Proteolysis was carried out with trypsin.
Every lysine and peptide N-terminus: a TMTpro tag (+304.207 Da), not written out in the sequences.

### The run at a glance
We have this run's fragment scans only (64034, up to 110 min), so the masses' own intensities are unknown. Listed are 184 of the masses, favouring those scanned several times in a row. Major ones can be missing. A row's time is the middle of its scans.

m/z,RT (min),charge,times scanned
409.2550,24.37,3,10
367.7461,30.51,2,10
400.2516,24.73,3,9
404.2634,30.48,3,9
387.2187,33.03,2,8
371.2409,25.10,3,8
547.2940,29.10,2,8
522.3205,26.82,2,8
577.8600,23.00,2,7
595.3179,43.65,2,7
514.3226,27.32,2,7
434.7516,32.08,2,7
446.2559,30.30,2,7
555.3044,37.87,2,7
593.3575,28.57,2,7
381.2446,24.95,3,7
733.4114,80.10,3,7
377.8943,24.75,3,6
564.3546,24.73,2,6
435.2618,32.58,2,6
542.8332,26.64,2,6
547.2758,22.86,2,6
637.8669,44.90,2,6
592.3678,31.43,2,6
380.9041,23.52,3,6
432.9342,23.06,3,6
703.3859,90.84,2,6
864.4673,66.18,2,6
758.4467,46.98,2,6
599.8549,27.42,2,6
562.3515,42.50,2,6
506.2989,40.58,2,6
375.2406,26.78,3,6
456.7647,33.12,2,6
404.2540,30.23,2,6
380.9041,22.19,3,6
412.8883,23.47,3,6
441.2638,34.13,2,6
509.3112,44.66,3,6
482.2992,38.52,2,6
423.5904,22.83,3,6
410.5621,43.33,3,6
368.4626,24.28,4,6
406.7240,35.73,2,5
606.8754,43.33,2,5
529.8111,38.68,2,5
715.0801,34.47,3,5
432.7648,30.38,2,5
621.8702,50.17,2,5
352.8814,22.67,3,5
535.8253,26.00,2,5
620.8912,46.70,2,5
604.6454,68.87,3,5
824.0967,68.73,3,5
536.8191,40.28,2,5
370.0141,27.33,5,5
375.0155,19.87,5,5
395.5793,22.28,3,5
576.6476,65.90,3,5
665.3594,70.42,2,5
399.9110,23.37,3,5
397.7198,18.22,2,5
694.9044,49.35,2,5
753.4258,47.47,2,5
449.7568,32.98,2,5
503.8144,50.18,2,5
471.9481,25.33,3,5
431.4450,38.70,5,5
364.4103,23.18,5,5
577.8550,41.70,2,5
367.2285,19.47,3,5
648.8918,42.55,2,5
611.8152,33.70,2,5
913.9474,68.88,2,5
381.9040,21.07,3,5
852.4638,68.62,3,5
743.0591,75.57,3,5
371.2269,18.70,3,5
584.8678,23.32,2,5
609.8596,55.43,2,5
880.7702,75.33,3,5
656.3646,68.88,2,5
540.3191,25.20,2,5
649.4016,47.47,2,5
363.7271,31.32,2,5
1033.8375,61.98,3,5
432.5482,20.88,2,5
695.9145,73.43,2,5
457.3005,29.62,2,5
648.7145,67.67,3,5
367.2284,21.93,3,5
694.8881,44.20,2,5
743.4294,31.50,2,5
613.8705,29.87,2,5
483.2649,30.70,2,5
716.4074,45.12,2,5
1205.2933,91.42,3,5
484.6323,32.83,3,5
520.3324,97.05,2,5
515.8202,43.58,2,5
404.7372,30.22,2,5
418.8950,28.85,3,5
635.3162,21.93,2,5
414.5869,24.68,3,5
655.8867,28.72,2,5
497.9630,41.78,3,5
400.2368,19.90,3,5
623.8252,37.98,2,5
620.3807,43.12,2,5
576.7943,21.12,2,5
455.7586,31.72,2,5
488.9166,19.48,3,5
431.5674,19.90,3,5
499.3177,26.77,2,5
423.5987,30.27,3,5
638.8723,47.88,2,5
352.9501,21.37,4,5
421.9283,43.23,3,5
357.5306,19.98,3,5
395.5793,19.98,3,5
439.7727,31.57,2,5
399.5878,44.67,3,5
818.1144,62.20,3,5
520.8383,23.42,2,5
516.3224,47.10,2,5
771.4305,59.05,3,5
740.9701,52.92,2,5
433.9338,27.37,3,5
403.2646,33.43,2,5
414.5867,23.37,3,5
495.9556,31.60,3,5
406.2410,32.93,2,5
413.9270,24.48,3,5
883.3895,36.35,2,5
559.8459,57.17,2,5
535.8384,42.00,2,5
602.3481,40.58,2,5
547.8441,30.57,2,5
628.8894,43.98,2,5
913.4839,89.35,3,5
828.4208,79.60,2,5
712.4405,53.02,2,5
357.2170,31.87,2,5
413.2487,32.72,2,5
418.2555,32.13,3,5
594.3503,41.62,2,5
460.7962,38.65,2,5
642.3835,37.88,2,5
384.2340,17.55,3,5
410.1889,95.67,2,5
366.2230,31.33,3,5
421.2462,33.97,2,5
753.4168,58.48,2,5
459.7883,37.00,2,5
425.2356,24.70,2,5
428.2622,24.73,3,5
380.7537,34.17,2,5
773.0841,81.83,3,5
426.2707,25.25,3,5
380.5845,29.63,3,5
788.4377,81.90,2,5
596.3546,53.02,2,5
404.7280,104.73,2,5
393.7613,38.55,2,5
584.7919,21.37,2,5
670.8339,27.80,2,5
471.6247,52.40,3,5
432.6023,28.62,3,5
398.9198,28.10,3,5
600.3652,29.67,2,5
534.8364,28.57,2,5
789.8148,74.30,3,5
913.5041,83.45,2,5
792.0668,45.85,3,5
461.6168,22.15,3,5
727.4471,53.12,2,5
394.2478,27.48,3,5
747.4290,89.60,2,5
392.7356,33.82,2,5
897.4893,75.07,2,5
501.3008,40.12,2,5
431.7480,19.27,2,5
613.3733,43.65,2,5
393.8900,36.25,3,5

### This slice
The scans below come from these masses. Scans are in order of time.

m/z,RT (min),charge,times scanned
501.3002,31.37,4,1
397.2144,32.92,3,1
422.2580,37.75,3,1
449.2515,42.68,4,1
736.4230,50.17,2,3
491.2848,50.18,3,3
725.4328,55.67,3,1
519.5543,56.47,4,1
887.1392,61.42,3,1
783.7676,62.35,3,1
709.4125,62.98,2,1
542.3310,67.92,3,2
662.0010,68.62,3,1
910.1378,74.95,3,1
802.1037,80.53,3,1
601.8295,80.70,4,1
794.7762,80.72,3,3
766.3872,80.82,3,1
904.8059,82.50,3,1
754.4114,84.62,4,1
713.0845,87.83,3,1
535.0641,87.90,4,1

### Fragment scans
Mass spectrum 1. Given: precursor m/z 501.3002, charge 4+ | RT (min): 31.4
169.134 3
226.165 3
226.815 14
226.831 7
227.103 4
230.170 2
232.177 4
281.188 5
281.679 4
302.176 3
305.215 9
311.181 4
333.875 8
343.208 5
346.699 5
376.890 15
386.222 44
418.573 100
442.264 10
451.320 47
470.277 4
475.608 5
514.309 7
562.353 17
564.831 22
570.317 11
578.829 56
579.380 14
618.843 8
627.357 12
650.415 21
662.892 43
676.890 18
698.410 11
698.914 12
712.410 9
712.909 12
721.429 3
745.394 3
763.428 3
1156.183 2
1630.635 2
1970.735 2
Fragment ions: {"451.320": "y1", "226.165": "y1^2", "579.380": "y2", "650.415": "y3", "514.309": "b7^2", "343.208": "b7^3", "578.829": "b8^2", "386.222": "b8^3", "627.357": "b9^2", "418.573": "b9^3", "676.890": "b10^2", "712.410": "b11^2", "562.353": "y2-NH3", "281.679": "y2-NH3^2", "470.277": "b6-NH3^2", "570.317": "b8-NH3^2", "618.843": "b9-NH3^2", "227.103": "int(EP)", "311.181": "int(GRP)", "305.215": "cleaved tag", "712.909": "b11^2 13C"}
Plausible peptides:
1. RGRPGQAEPVAQK | 99%

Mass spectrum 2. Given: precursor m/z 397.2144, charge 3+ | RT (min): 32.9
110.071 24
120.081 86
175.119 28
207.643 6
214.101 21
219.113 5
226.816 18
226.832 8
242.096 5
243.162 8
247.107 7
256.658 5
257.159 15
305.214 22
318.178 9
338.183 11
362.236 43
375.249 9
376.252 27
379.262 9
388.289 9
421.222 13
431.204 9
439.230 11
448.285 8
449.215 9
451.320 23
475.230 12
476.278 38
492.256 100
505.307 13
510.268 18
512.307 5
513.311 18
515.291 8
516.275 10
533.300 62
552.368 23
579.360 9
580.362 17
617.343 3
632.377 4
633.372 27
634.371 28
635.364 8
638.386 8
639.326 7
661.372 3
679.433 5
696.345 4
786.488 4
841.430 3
Fragment ions: {"175.119": "y1", "338.183": "y2", "439.230": "y3", "510.268": "y4", "362.236": "b1", "476.278": "b2", "533.300": "b3", "421.222": "y3-H2O", "492.256": "y4-H2O", "639.326": "y5-H2O", "696.345": "y6-H2O", "515.291": "b3-H2O", "516.275": "b3-NH3", "448.285": "a2", "505.307": "a3", "219.113": "int(FA)", "120.081": "immonium F", "305.214": "cleaved tag"}
Plausible peptides:
1. GNGFATYR | 99%

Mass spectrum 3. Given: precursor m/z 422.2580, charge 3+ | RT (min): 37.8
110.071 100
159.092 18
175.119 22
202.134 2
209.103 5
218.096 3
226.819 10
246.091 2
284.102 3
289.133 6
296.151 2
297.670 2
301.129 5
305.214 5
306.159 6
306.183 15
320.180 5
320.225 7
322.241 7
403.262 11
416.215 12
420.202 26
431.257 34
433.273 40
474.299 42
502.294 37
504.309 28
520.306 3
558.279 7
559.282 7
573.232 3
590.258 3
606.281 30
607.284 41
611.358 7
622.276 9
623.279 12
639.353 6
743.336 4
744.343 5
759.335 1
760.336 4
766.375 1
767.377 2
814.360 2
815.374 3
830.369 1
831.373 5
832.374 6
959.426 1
Fragment ions: -
Plausible peptides: no confident match

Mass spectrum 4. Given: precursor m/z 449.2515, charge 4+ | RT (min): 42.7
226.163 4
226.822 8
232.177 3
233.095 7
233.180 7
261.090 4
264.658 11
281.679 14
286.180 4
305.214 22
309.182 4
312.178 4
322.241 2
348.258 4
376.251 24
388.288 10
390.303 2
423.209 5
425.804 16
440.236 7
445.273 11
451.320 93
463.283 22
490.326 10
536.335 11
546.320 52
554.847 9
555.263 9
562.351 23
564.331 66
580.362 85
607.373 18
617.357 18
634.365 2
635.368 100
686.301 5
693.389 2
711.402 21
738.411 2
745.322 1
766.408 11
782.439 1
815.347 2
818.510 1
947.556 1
Fragment ions: {"312.178": "y2", "440.236": "y3", "555.263": "y4", "686.301": "y5", "815.347": "y6", "425.804": "b2^2", "490.326": "b3^2", "554.847": "b4^2", "423.209": "y3-NH3", "390.303": "a1", "305.214": "cleaved tag"}
Plausible peptides:
1. IKEEMDQHR | 90%
Likely also present: ASTAMEK (3+), giving y1 451.320, b2 463.283, b3 564.331, y2 580.362, b4 635.368, y3 711.402, b5 766.408, y4 782.439

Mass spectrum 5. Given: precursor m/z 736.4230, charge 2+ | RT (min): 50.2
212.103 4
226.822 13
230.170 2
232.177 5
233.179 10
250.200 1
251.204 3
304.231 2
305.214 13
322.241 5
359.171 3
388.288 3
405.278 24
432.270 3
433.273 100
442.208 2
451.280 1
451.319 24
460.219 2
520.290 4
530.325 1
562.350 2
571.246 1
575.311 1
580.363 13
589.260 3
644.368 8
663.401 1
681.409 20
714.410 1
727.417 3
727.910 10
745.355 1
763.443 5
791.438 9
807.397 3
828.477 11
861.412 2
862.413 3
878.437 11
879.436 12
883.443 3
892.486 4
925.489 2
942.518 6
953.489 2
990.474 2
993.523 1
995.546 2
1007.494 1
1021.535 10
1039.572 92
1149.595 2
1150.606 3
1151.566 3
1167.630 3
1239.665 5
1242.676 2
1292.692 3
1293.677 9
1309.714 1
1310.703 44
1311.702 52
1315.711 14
Fragment ions: {"451.319": "y1", "580.363": "y2", "681.409": "y3", "828.477": "y4", "942.518": "y5", "1039.572": "y6", "520.290": "y6^2", "433.273": "b1", "530.325": "b2", "644.368": "b3", "791.438": "b4", "892.486": "b5", "1021.535": "b6", "562.350": "y2-H2O", "663.401": "y3-H2O", "925.489": "y5-NH3", "405.278": "a1", "763.443": "a4", "727.417": "parent-H2O^2", "727.910": "parent-NH3^2", "212.103": "int(PN)", "359.171": "int(PNF)", "460.219": "int(PNFT)", "589.260": "int(PNFTE)", "305.214": "cleaved tag"}
Plausible peptides:
1. QPNFTEK | 99%

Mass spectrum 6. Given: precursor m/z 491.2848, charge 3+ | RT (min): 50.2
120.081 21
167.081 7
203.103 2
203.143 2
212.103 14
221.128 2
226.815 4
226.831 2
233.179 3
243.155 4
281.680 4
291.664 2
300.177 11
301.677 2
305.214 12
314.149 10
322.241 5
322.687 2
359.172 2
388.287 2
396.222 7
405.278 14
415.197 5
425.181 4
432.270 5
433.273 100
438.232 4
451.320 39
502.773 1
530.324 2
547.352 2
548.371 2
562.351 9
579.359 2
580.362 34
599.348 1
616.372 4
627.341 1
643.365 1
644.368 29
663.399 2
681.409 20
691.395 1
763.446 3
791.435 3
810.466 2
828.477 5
Same neutral mass as scan 5, at another charge and at about the same time. The peaks in common include that scan's b1, b2, b3, b4, y1, y2, y3 and y4.
Fragment ions: {"451.320": "y1", "580.362": "y2", "681.409": "y3", "828.477": "y4", "433.273": "b1", "530.324": "b2", "644.368": "b3", "791.435": "b4", "562.351": "y2-H2O", "281.680": "y2-H2O^2", "663.399": "y3-H2O", "810.466": "y4-H2O", "627.341": "b3-NH3", "405.278": "a1", "616.372": "a3", "763.446": "a4", "212.103": "int(PN)", "359.172": "int(PNF)", "120.081": "immonium F", "305.214": "cleaved tag"}
Plausible peptides:
1. QPNFTEK | 99%

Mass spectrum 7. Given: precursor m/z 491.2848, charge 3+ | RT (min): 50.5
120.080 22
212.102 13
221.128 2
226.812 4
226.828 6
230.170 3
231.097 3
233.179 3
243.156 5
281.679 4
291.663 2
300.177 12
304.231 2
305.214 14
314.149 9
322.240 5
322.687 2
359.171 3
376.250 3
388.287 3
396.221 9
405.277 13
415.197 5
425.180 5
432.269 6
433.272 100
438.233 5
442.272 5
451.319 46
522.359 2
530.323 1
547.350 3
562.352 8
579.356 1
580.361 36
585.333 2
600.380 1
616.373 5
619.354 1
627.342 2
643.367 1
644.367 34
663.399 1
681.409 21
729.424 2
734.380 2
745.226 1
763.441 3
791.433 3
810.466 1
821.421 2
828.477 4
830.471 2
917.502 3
Same precursor as scan 6 and at about the same time. Shared peaks include scan 6's b1, b2, b3, b4, y1, y2, y3 and y4.
Fragment ions: {"451.319": "y1", "580.361": "y2", "681.409": "y3", "828.477": "y4", "433.272": "b1", "530.323": "b2", "644.367": "b3", "791.433": "b4", "562.352": "y2-H2O", "281.679": "y2-H2O^2", "663.399": "y3-H2O", "810.466": "y4-H2O", "627.342": "b3-NH3", "405.277": "a1", "616.373": "a3", "763.441": "a4", "212.102": "int(PN)", "231.097": "int(TE)", "359.171": "int(PNF)", "120.080": "immonium F", "305.214": "cleaved tag"}
Plausible peptides:
1. QPNFTEK | 99%
Likely also present: HLSTEIIQAR (3+), giving y5 600.380, y6 729.424, y7 830.471, y8 917.502

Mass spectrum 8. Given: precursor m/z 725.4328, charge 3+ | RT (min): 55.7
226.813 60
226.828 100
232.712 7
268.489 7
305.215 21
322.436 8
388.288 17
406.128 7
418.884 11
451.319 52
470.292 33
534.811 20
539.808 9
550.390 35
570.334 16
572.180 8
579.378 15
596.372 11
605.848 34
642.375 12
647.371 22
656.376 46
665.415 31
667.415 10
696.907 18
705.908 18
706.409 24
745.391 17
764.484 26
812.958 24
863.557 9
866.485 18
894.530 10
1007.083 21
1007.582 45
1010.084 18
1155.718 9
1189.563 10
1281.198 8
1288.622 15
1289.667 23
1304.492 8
Fragment ions: {"451.319": "y1", "550.390": "y2", "665.415": "y3", "764.484": "y4", "863.557": "y5", "470.292": "b3^2", "534.811": "b4^2", "570.334": "b5^2", "605.848": "b6^2", "656.376": "b7^2", "705.908": "b8^2", "812.958": "b10^2", "647.371": "b7-H2O^2", "696.907": "b8-H2O^2", "305.215": "cleaved tag", "706.409": "b8^2 13C"}
Plausible peptides:
1. KSDEAATVVDVK | 99%

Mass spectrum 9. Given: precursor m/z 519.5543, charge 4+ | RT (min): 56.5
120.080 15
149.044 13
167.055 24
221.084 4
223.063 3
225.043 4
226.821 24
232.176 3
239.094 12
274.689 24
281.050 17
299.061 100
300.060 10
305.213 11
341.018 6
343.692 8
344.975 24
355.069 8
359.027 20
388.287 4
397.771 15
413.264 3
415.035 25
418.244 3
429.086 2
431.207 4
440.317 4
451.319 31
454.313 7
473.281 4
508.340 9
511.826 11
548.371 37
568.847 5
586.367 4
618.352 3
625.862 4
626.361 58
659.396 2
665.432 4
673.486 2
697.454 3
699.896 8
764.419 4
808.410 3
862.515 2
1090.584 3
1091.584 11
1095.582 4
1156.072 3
Fragment ions: {"451.319": "y1", "548.371": "y2", "274.689": "y2^2", "397.771": "b2^2", "454.313": "b3^2", "511.826": "b4^2", "568.847": "b5^2", "626.361": "b6^2", "699.896": "b7^2", "764.419": "b8^2", "120.080": "immonium F", "305.213": "cleaved tag"}
Plausible peptides:
1. GKIDNDFEPK | 99%

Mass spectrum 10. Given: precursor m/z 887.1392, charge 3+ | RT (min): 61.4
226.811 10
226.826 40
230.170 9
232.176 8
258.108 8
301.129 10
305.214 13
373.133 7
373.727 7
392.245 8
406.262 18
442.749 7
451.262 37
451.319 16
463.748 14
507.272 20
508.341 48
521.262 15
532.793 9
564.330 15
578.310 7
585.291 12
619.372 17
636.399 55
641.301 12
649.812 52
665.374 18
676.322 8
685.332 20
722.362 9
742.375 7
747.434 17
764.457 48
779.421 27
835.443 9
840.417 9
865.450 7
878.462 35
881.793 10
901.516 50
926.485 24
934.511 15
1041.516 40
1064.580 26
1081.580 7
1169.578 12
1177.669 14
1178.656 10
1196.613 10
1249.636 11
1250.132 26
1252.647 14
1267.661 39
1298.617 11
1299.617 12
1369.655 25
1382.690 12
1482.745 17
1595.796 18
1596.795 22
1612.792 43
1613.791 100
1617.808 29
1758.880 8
Fragment ions: {"451.319": "y1", "508.341": "y2", "636.399": "y3", "764.457": "y4", "901.516": "y5", "451.262": "y5^2", "1064.580": "y6", "532.793": "y6^2", "1177.669": "y7", "406.262": "b1", "564.330": "b3", "665.374": "b4", "779.421": "b5", "926.485": "b6", "1041.516": "b7", "1169.578": "b8", "1298.617": "b9", "1369.655": "b10", "1482.745": "b11", "1758.880": "b13", "619.372": "y3-NH3", "747.434": "y4-NH3", "442.749": "y5-NH3^2", "258.108": "int(QE)", "301.129": "int(YH)", "373.133": "int(DQE)", "305.214": "cleaved tag", "1299.617": "b9 13C"}
Plausible peptides:
1. TGTTNFDQEALLYHQQGK | 99%

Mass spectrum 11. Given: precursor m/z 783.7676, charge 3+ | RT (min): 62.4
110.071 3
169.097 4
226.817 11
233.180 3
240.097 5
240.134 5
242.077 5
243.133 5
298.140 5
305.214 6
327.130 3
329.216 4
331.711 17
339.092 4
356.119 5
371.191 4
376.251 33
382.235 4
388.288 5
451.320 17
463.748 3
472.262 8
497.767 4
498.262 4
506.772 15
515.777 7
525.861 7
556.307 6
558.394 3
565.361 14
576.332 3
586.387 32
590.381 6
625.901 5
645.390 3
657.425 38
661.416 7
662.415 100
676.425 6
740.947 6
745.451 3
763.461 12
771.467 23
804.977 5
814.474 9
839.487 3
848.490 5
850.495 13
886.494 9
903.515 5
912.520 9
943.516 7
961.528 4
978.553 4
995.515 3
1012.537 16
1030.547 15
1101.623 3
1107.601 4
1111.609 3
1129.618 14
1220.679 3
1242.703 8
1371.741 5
Fragment ions: {"451.320": "y1", "565.361": "y2", "662.415": "y3", "331.711": "y3^2", "763.461": "y4", "382.235": "y4^2", "850.495": "y5", "978.553": "y6", "1107.601": "y7", "1220.679": "y8", "376.251": "b1", "586.387": "b3", "657.425": "b4", "771.467": "b5", "886.494": "b6", "943.516": "b7", "1030.547": "b8", "1129.618": "b9", "1242.703": "b10", "1371.741": "b11", "645.390": "y3-NH3", "745.451": "y4-H2O", "961.528": "y6-NH3", "1012.537": "b8-H2O", "1111.609": "b9-H2O", "558.394": "a3", "1101.623": "a9", "243.133": "int(LE)", "371.191": "int(LEQ)", "305.214": "cleaved tag"}
Plausible peptides:
1. APLANN(+0.98)GSVLEQSTPNK | 99%

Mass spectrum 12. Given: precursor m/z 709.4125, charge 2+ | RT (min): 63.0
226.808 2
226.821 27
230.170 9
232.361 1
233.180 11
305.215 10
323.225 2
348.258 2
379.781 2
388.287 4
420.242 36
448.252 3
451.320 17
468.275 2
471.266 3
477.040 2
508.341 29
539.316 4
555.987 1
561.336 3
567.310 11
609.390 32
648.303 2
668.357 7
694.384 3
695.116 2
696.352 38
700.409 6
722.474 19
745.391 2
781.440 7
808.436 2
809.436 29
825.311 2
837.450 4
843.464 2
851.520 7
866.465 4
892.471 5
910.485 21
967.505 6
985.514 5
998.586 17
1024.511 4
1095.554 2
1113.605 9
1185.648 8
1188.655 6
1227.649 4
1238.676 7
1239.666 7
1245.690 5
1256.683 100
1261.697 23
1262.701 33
Fragment ions: {"451.320": "y1", "508.341": "y2", "609.390": "y3", "722.474": "y4", "851.520": "y5", "998.586": "y6", "420.242": "b1", "567.310": "b2", "696.352": "b3", "809.436": "b4", "910.485": "b5", "967.505": "b6", "892.471": "b5-H2O", "539.316": "a2", "668.357": "a3", "781.440": "a4", "700.409": "parent-H2O^2", "305.215": "cleaved tag"}
Plausible peptides:
1. DFELTGK | 99%

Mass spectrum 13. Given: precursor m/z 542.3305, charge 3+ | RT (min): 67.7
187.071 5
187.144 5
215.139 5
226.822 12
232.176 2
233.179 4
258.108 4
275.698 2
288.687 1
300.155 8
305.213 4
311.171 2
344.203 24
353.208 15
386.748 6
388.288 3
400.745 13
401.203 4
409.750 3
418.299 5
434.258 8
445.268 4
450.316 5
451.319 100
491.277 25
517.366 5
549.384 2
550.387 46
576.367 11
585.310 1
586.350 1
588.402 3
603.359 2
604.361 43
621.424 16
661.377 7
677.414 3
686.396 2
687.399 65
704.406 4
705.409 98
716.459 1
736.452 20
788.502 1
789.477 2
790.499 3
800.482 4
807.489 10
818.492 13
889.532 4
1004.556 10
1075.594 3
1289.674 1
Fragment ions: {"451.319": "y1", "550.387": "y2", "275.698": "y2^2", "621.424": "y3", "736.452": "y4", "807.489": "y5", "434.258": "b1", "491.277": "b2", "604.361": "b3", "705.409": "b4", "818.492": "b5", "889.532": "b6", "1004.556": "b7", "1075.594": "b8", "789.477": "y5-H2O", "586.350": "b3-H2O", "687.399": "b4-H2O", "800.482": "b5-H2O", "576.367": "a3", "677.414": "a4", "790.499": "a5", "187.071": "int(AD)", "187.144": "int(IT-CO)", "215.139": "int(IT)", "258.108": "int(ADA)", "300.155": "int(IAD)", "401.203": "int(TIAD)", "305.213": "cleaved tag"}
Plausible peptides:
1. EGITIADAVK | 98%

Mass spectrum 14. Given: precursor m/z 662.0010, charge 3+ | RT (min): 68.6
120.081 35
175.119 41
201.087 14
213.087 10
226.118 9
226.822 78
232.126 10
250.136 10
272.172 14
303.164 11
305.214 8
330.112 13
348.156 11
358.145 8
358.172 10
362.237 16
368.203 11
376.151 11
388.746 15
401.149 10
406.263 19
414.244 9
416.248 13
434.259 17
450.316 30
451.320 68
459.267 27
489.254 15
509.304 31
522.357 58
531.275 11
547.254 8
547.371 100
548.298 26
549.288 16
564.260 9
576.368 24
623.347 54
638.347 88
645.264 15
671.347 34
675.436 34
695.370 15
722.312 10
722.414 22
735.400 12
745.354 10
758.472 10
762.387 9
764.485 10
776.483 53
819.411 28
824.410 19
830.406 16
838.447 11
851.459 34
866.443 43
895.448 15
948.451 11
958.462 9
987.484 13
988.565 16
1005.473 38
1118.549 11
Fragment ions: {"175.119": "y1", "272.172": "y2", "414.244": "y4", "762.387": "y7", "819.411": "y8", "948.451": "y9", "1005.473": "y10", "1118.549": "y11", "362.237": "b1", "509.304": "b2", "638.347": "b3", "735.400": "b4", "866.443": "b5", "745.354": "y7-NH3", "838.447": "a5", "358.145": "int(EPM)", "120.081": "immonium F", "305.214": "cleaved tag"}
Plausible peptides:
1. GFEPMLGEGGYQAAPR | 99%

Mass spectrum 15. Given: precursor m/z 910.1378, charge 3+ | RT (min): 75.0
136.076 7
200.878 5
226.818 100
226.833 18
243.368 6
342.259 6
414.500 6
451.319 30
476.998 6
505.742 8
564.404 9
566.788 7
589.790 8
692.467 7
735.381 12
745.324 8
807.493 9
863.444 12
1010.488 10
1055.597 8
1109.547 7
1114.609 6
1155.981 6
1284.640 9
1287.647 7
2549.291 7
Fragment ions: {"451.319": "y1", "564.404": "y2", "692.467": "y3", "807.493": "y4", "1055.597": "y6", "735.381": "b4", "863.444": "b6", "1010.488": "b7", "1109.547": "b8", "136.076": "immonium Y"}
Plausible peptides:
1. DESVGAM(+15.99)VSYQSVTFDQLK | 99%

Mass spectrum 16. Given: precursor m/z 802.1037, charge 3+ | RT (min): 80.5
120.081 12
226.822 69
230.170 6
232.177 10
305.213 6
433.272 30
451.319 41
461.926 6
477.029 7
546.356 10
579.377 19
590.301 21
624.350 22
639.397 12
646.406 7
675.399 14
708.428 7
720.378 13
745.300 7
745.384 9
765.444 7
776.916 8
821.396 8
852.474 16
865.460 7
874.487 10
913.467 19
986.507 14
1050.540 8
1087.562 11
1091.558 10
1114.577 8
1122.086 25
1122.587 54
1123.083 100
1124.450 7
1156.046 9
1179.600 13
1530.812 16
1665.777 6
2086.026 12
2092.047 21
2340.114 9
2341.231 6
Fragment ions: {"451.319": "y1", "579.377": "y2", "765.444": "y4", "852.474": "y5", "1530.812": "y11", "865.460": "y14^2", "986.507": "y16^2", "433.272": "b1", "546.356": "b2", "675.399": "b3", "874.487": "b6", "1179.600": "b9", "120.081": "immonium F", "305.213": "cleaved tag"}
Plausible peptides:
1. QIEAGAPADLFISADQK plus a sodium ion in place of a proton (+21.982 Da), site not determined | 90%

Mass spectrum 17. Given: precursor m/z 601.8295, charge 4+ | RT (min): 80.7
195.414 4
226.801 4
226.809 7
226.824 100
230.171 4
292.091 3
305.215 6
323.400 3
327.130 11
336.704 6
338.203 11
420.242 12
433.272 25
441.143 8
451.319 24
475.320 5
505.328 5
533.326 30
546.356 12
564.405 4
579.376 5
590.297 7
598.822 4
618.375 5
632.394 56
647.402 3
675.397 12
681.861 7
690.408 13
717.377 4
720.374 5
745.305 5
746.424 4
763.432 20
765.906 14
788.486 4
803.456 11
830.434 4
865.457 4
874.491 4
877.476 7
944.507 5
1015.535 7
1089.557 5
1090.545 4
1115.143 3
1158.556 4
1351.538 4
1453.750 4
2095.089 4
Same neutral mass as scan 16, in a different charge state and at about the same time. The peaks in common include that scan's b1, b2, b3, b6, y1, y2 and y14^2.
Fragment ions: {"451.319": "y1", "579.376": "y2", "681.861": "y9^2", "717.377": "y10^2", "765.906": "y11^2", "865.457": "y14^2", "433.272": "b1", "546.356": "b2", "675.397": "b3", "803.456": "b5", "874.491": "b6", "647.402": "a3", "305.215": "cleaved tag"}
Plausible peptides:
1. QIEAGAPADLFISADQK with a sodium ion in place of a proton (+21.982 Da); the site is not settled | 90%

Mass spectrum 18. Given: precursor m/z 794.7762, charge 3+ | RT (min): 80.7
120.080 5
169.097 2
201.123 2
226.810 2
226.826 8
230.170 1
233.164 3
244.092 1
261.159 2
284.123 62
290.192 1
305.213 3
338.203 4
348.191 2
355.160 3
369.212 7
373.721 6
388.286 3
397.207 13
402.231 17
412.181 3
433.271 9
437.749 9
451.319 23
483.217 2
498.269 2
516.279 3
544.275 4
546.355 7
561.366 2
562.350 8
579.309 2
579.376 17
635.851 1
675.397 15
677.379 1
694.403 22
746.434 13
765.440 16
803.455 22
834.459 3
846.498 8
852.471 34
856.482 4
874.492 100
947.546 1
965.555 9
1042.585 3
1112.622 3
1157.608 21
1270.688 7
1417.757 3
Against scan 17, this peptide measures about 21.98 Da lighter. Shared peaks include that scan's b1, b2, b3, b5, b6, y1 and y2.
Fragment ions: {"451.319": "y1", "579.376": "y2", "290.192": "y2^2", "694.403": "y3", "765.440": "y4", "852.471": "y5", "965.555": "y6", "1112.622": "y7", "433.271": "b1", "546.355": "b2", "675.397": "b3", "746.434": "b4", "803.455": "b5", "874.492": "b6", "1042.585": "b8", "1157.608": "b9", "1270.688": "b10", "1417.757": "b11", "561.366": "y2-H2O", "562.350": "y2-NH3", "677.379": "y3-NH3", "834.459": "y5-H2O", "947.546": "y6-H2O", "856.482": "b6-H2O", "846.498": "a6", "169.097": "int(AP)", "201.123": "int(IS)", "233.164": "int(LF-CO)", "244.092": "int(DQ)", "261.159": "int(LF)", "284.123": "int(PAD)", "348.191": "int(FIS)", "355.160": "int(APAD)", "397.207": "int(PADL)", "544.275": "int(PADLF)", "120.080": "immonium F", "305.213": "cleaved tag"}
Plausible peptides:
1. QIEAGAPADLFISADQK | 99%

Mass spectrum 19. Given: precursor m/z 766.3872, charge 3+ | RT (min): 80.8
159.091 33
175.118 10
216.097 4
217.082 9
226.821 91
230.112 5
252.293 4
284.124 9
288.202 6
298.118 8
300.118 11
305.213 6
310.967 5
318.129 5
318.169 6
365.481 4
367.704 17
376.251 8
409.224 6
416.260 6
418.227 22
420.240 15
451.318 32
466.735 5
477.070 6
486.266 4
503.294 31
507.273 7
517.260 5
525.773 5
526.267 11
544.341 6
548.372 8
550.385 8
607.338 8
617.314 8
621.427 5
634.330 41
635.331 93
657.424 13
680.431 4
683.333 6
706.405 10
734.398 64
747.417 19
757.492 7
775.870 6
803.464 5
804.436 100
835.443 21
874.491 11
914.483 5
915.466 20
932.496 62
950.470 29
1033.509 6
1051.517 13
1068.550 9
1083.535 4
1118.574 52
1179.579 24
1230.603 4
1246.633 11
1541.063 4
Fragment ions: {"175.118": "y1", "288.202": "y2", "416.260": "y3", "503.294": "y4", "634.330": "y5", "747.417": "y6", "804.436": "y7", "932.496": "y8", "1118.574": "y9", "1246.633": "y10", "420.240": "b1", "507.273": "b2", "635.331": "b3", "734.398": "b4", "835.443": "b5", "950.470": "b6", "1051.517": "b7", "1179.579": "b8", "486.266": "y4-NH3", "914.483": "y8-H2O", "915.466": "y8-NH3", "617.314": "b3-H2O", "1033.509": "b7-H2O", "607.338": "a3", "706.405": "a4", "216.097": "int(SQ)", "217.082": "int(TD)", "230.112": "int(TQ)", "300.118": "int(TDT-H2O)", "318.129": "int(TDT)", "159.091": "immonium W", "305.213": "cleaved tag"}
Plausible peptides:
1. DSQVTDTQWQGLMSQLR | 99%

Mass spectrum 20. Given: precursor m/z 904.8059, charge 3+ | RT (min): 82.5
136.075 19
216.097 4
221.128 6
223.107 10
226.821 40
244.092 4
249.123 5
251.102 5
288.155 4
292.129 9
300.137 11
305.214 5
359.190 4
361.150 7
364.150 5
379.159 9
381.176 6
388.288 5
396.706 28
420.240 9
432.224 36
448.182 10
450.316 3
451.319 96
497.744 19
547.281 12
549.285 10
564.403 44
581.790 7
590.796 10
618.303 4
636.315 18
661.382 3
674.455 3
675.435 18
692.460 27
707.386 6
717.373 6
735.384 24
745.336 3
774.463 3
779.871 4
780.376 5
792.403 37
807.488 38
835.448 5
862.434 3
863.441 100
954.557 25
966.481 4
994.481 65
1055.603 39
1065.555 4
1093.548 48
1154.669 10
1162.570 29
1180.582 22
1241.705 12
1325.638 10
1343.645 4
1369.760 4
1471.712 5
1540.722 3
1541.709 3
Relative to scan 15, the neutral mass is about 16.00 Da lighter. Shared peaks include scan 15's b4, b6, y1, y2, y3, y4 and y6. Shifted by that mass: scan 15's b7 to 994.481, b8 to 1093.548.
Fragment ions: {"451.319": "y1", "564.403": "y2", "692.460": "y3", "807.488": "y4", "954.557": "y5", "1055.603": "y6", "1154.669": "y7", "1241.705": "y8", "1369.760": "y9", "420.240": "b1", "549.285": "b2", "636.315": "b3", "735.384": "b4", "792.403": "b5", "863.441": "b6", "994.481": "b7", "1093.548": "b8", "1180.582": "b9", "1343.645": "b10", "1471.712": "b11", "674.455": "y3-H2O", "675.435": "y3-NH3", "618.303": "b3-H2O", "717.373": "b4-H2O", "1162.570": "b9-H2O", "1325.638": "b10-H2O", "1540.722": "b12-H2O", "1541.709": "b12-NH3", "707.386": "a4", "835.448": "a6", "966.481": "a7", "1065.555": "a8", "216.097": "int(QS)", "221.128": "int(TF-CO)", "223.107": "int(SY-CO)", "244.092": "int(DQ)", "249.123": "int(TF)", "251.102": "int(SY)", "288.155": "int(SVT)", "292.129": "int(YQ)", "361.150": "int(SYQ-H2O)", "364.150": "int(TFD)", "379.159": "int(SYQ)", "136.075": "immonium Y", "305.214": "cleaved tag"}
Plausible peptides:
1. DESVGAMVSYQSVTFDQLK | 99%

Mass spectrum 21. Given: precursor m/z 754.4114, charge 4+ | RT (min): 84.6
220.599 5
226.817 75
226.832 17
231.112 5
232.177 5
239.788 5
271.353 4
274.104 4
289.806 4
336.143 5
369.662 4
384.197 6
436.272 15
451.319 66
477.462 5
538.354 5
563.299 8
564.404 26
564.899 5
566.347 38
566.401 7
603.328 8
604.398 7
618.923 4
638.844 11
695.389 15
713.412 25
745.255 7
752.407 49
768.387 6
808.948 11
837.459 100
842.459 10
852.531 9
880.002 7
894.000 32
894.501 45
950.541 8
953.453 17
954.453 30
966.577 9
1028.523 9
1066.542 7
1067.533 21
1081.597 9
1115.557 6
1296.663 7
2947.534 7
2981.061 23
Fragment ions: {"451.319": "y1", "566.347": "y2", "713.412": "y3", "842.459": "y4", "1028.523": "y6", "1115.557": "y7", "603.328": "b8^2", "638.844": "b9^2", "695.389": "b10^2", "752.407": "b11^2", "808.948": "b12^2", "837.459": "b13^2", "894.000": "b14^2", "950.541": "b15^2", "274.104": "int(SGE)", "894.501": "b14^2 13C"}
Plausible peptides:
1. NGTTLREEAINLGLLSGEEFDK | 99%

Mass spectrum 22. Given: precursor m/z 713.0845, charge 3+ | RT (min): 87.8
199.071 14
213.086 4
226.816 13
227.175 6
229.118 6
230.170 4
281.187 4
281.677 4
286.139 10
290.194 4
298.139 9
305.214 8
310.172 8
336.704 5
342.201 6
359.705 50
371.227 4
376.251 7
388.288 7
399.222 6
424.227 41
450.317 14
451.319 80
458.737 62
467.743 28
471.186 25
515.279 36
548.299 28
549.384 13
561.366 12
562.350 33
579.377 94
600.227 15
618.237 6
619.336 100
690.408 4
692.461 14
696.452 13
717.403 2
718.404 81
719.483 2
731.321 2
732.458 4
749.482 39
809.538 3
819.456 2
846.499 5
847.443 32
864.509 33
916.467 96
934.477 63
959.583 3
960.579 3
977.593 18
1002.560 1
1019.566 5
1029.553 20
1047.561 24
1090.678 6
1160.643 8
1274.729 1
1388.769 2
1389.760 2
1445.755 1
Fragment ions: {"451.319": "y1", "579.377": "y2", "290.194": "y2^2", "692.461": "y3", "749.482": "y4", "864.509": "y5", "977.593": "y6", "1090.678": "y7", "376.251": "b1", "548.299": "b3", "619.336": "b4", "718.404": "b5", "847.443": "b6", "934.477": "b7", "1047.561": "b8", "1160.643": "b9", "561.366": "y2-H2O", "562.350": "y2-NH3", "281.677": "y2-NH3^2", "732.458": "y4-NH3", "846.499": "y5-H2O", "959.583": "y6-H2O", "916.467": "b7-H2O", "1029.553": "b8-H2O", "690.408": "a5", "819.456": "a6", "1019.566": "a8", "227.175": "int(II)", "229.118": "int(VE)", "286.139": "int(DAV)", "342.201": "int(ILD)", "399.222": "int(ILDG)", "305.214": "cleaved tag", "960.579": "y6-H2O 13C"}
Plausible peptides:
1. AGDAVESIILDGIQK | 99%

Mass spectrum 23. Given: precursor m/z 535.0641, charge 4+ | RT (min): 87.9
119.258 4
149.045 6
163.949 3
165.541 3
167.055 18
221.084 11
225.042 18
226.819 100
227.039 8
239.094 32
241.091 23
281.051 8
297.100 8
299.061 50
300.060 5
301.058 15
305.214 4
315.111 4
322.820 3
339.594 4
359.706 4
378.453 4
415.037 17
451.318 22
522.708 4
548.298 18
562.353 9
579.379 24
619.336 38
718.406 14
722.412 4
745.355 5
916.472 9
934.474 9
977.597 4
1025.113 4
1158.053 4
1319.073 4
The same neutral mass as scan 22, at another charge and at about the same time. Shared peaks include scan 22's b3, b4, b5, b7, y1, y2 and y6.
Fragment ions: {"451.318": "y1", "579.379": "y2", "977.597": "y6", "548.298": "b3", "619.336": "b4", "718.406": "b5", "934.474": "b7", "562.353": "y2-NH3", "916.472": "b7-H2O", "305.214": "cleaved tag"}
Plausible peptides:
1. AGDAVESIILDGIQK | 99%

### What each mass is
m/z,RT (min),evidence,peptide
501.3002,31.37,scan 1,RGRPGQAEPVAQK
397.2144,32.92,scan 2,GNGFATYR
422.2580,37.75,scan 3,unassigned
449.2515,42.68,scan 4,IKEEMDQHR
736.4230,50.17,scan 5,QPNFTEK
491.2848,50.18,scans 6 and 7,QPNFTEK
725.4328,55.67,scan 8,KSDEAATVVDVK
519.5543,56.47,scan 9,GKIDNDFEPK
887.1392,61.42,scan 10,TGTTNFDQEALLYHQQGK
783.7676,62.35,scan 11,APLANN(+0.98)GSVLEQSTPNK
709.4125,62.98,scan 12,DFELTGK
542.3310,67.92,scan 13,EGITIADAVK
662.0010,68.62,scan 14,GFEPMLGEGGYQAAPR
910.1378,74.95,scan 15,DESVGAM(+15.99)VSYQSVTFDQLK
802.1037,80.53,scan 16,QIEAGAPADLFISADQK + a sodium ion in place of a proton (+21.982 Da) (site open)
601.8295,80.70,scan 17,"QIEAGAPADLFISADQK, carrying a sodium ion in place of a proton (+21.982 Da) at an undetermined site"
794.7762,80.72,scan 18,QIEAGAPADLFISADQK
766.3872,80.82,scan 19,DSQVTDTQWQGLMSQLR
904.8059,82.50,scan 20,DESVGAMVSYQSVTFDQLK
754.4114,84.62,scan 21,NGTTLREEAINLGLLSGEEFDK
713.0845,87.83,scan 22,AGDAVESIILDGIQK
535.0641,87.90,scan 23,AGDAVESIILDGIQK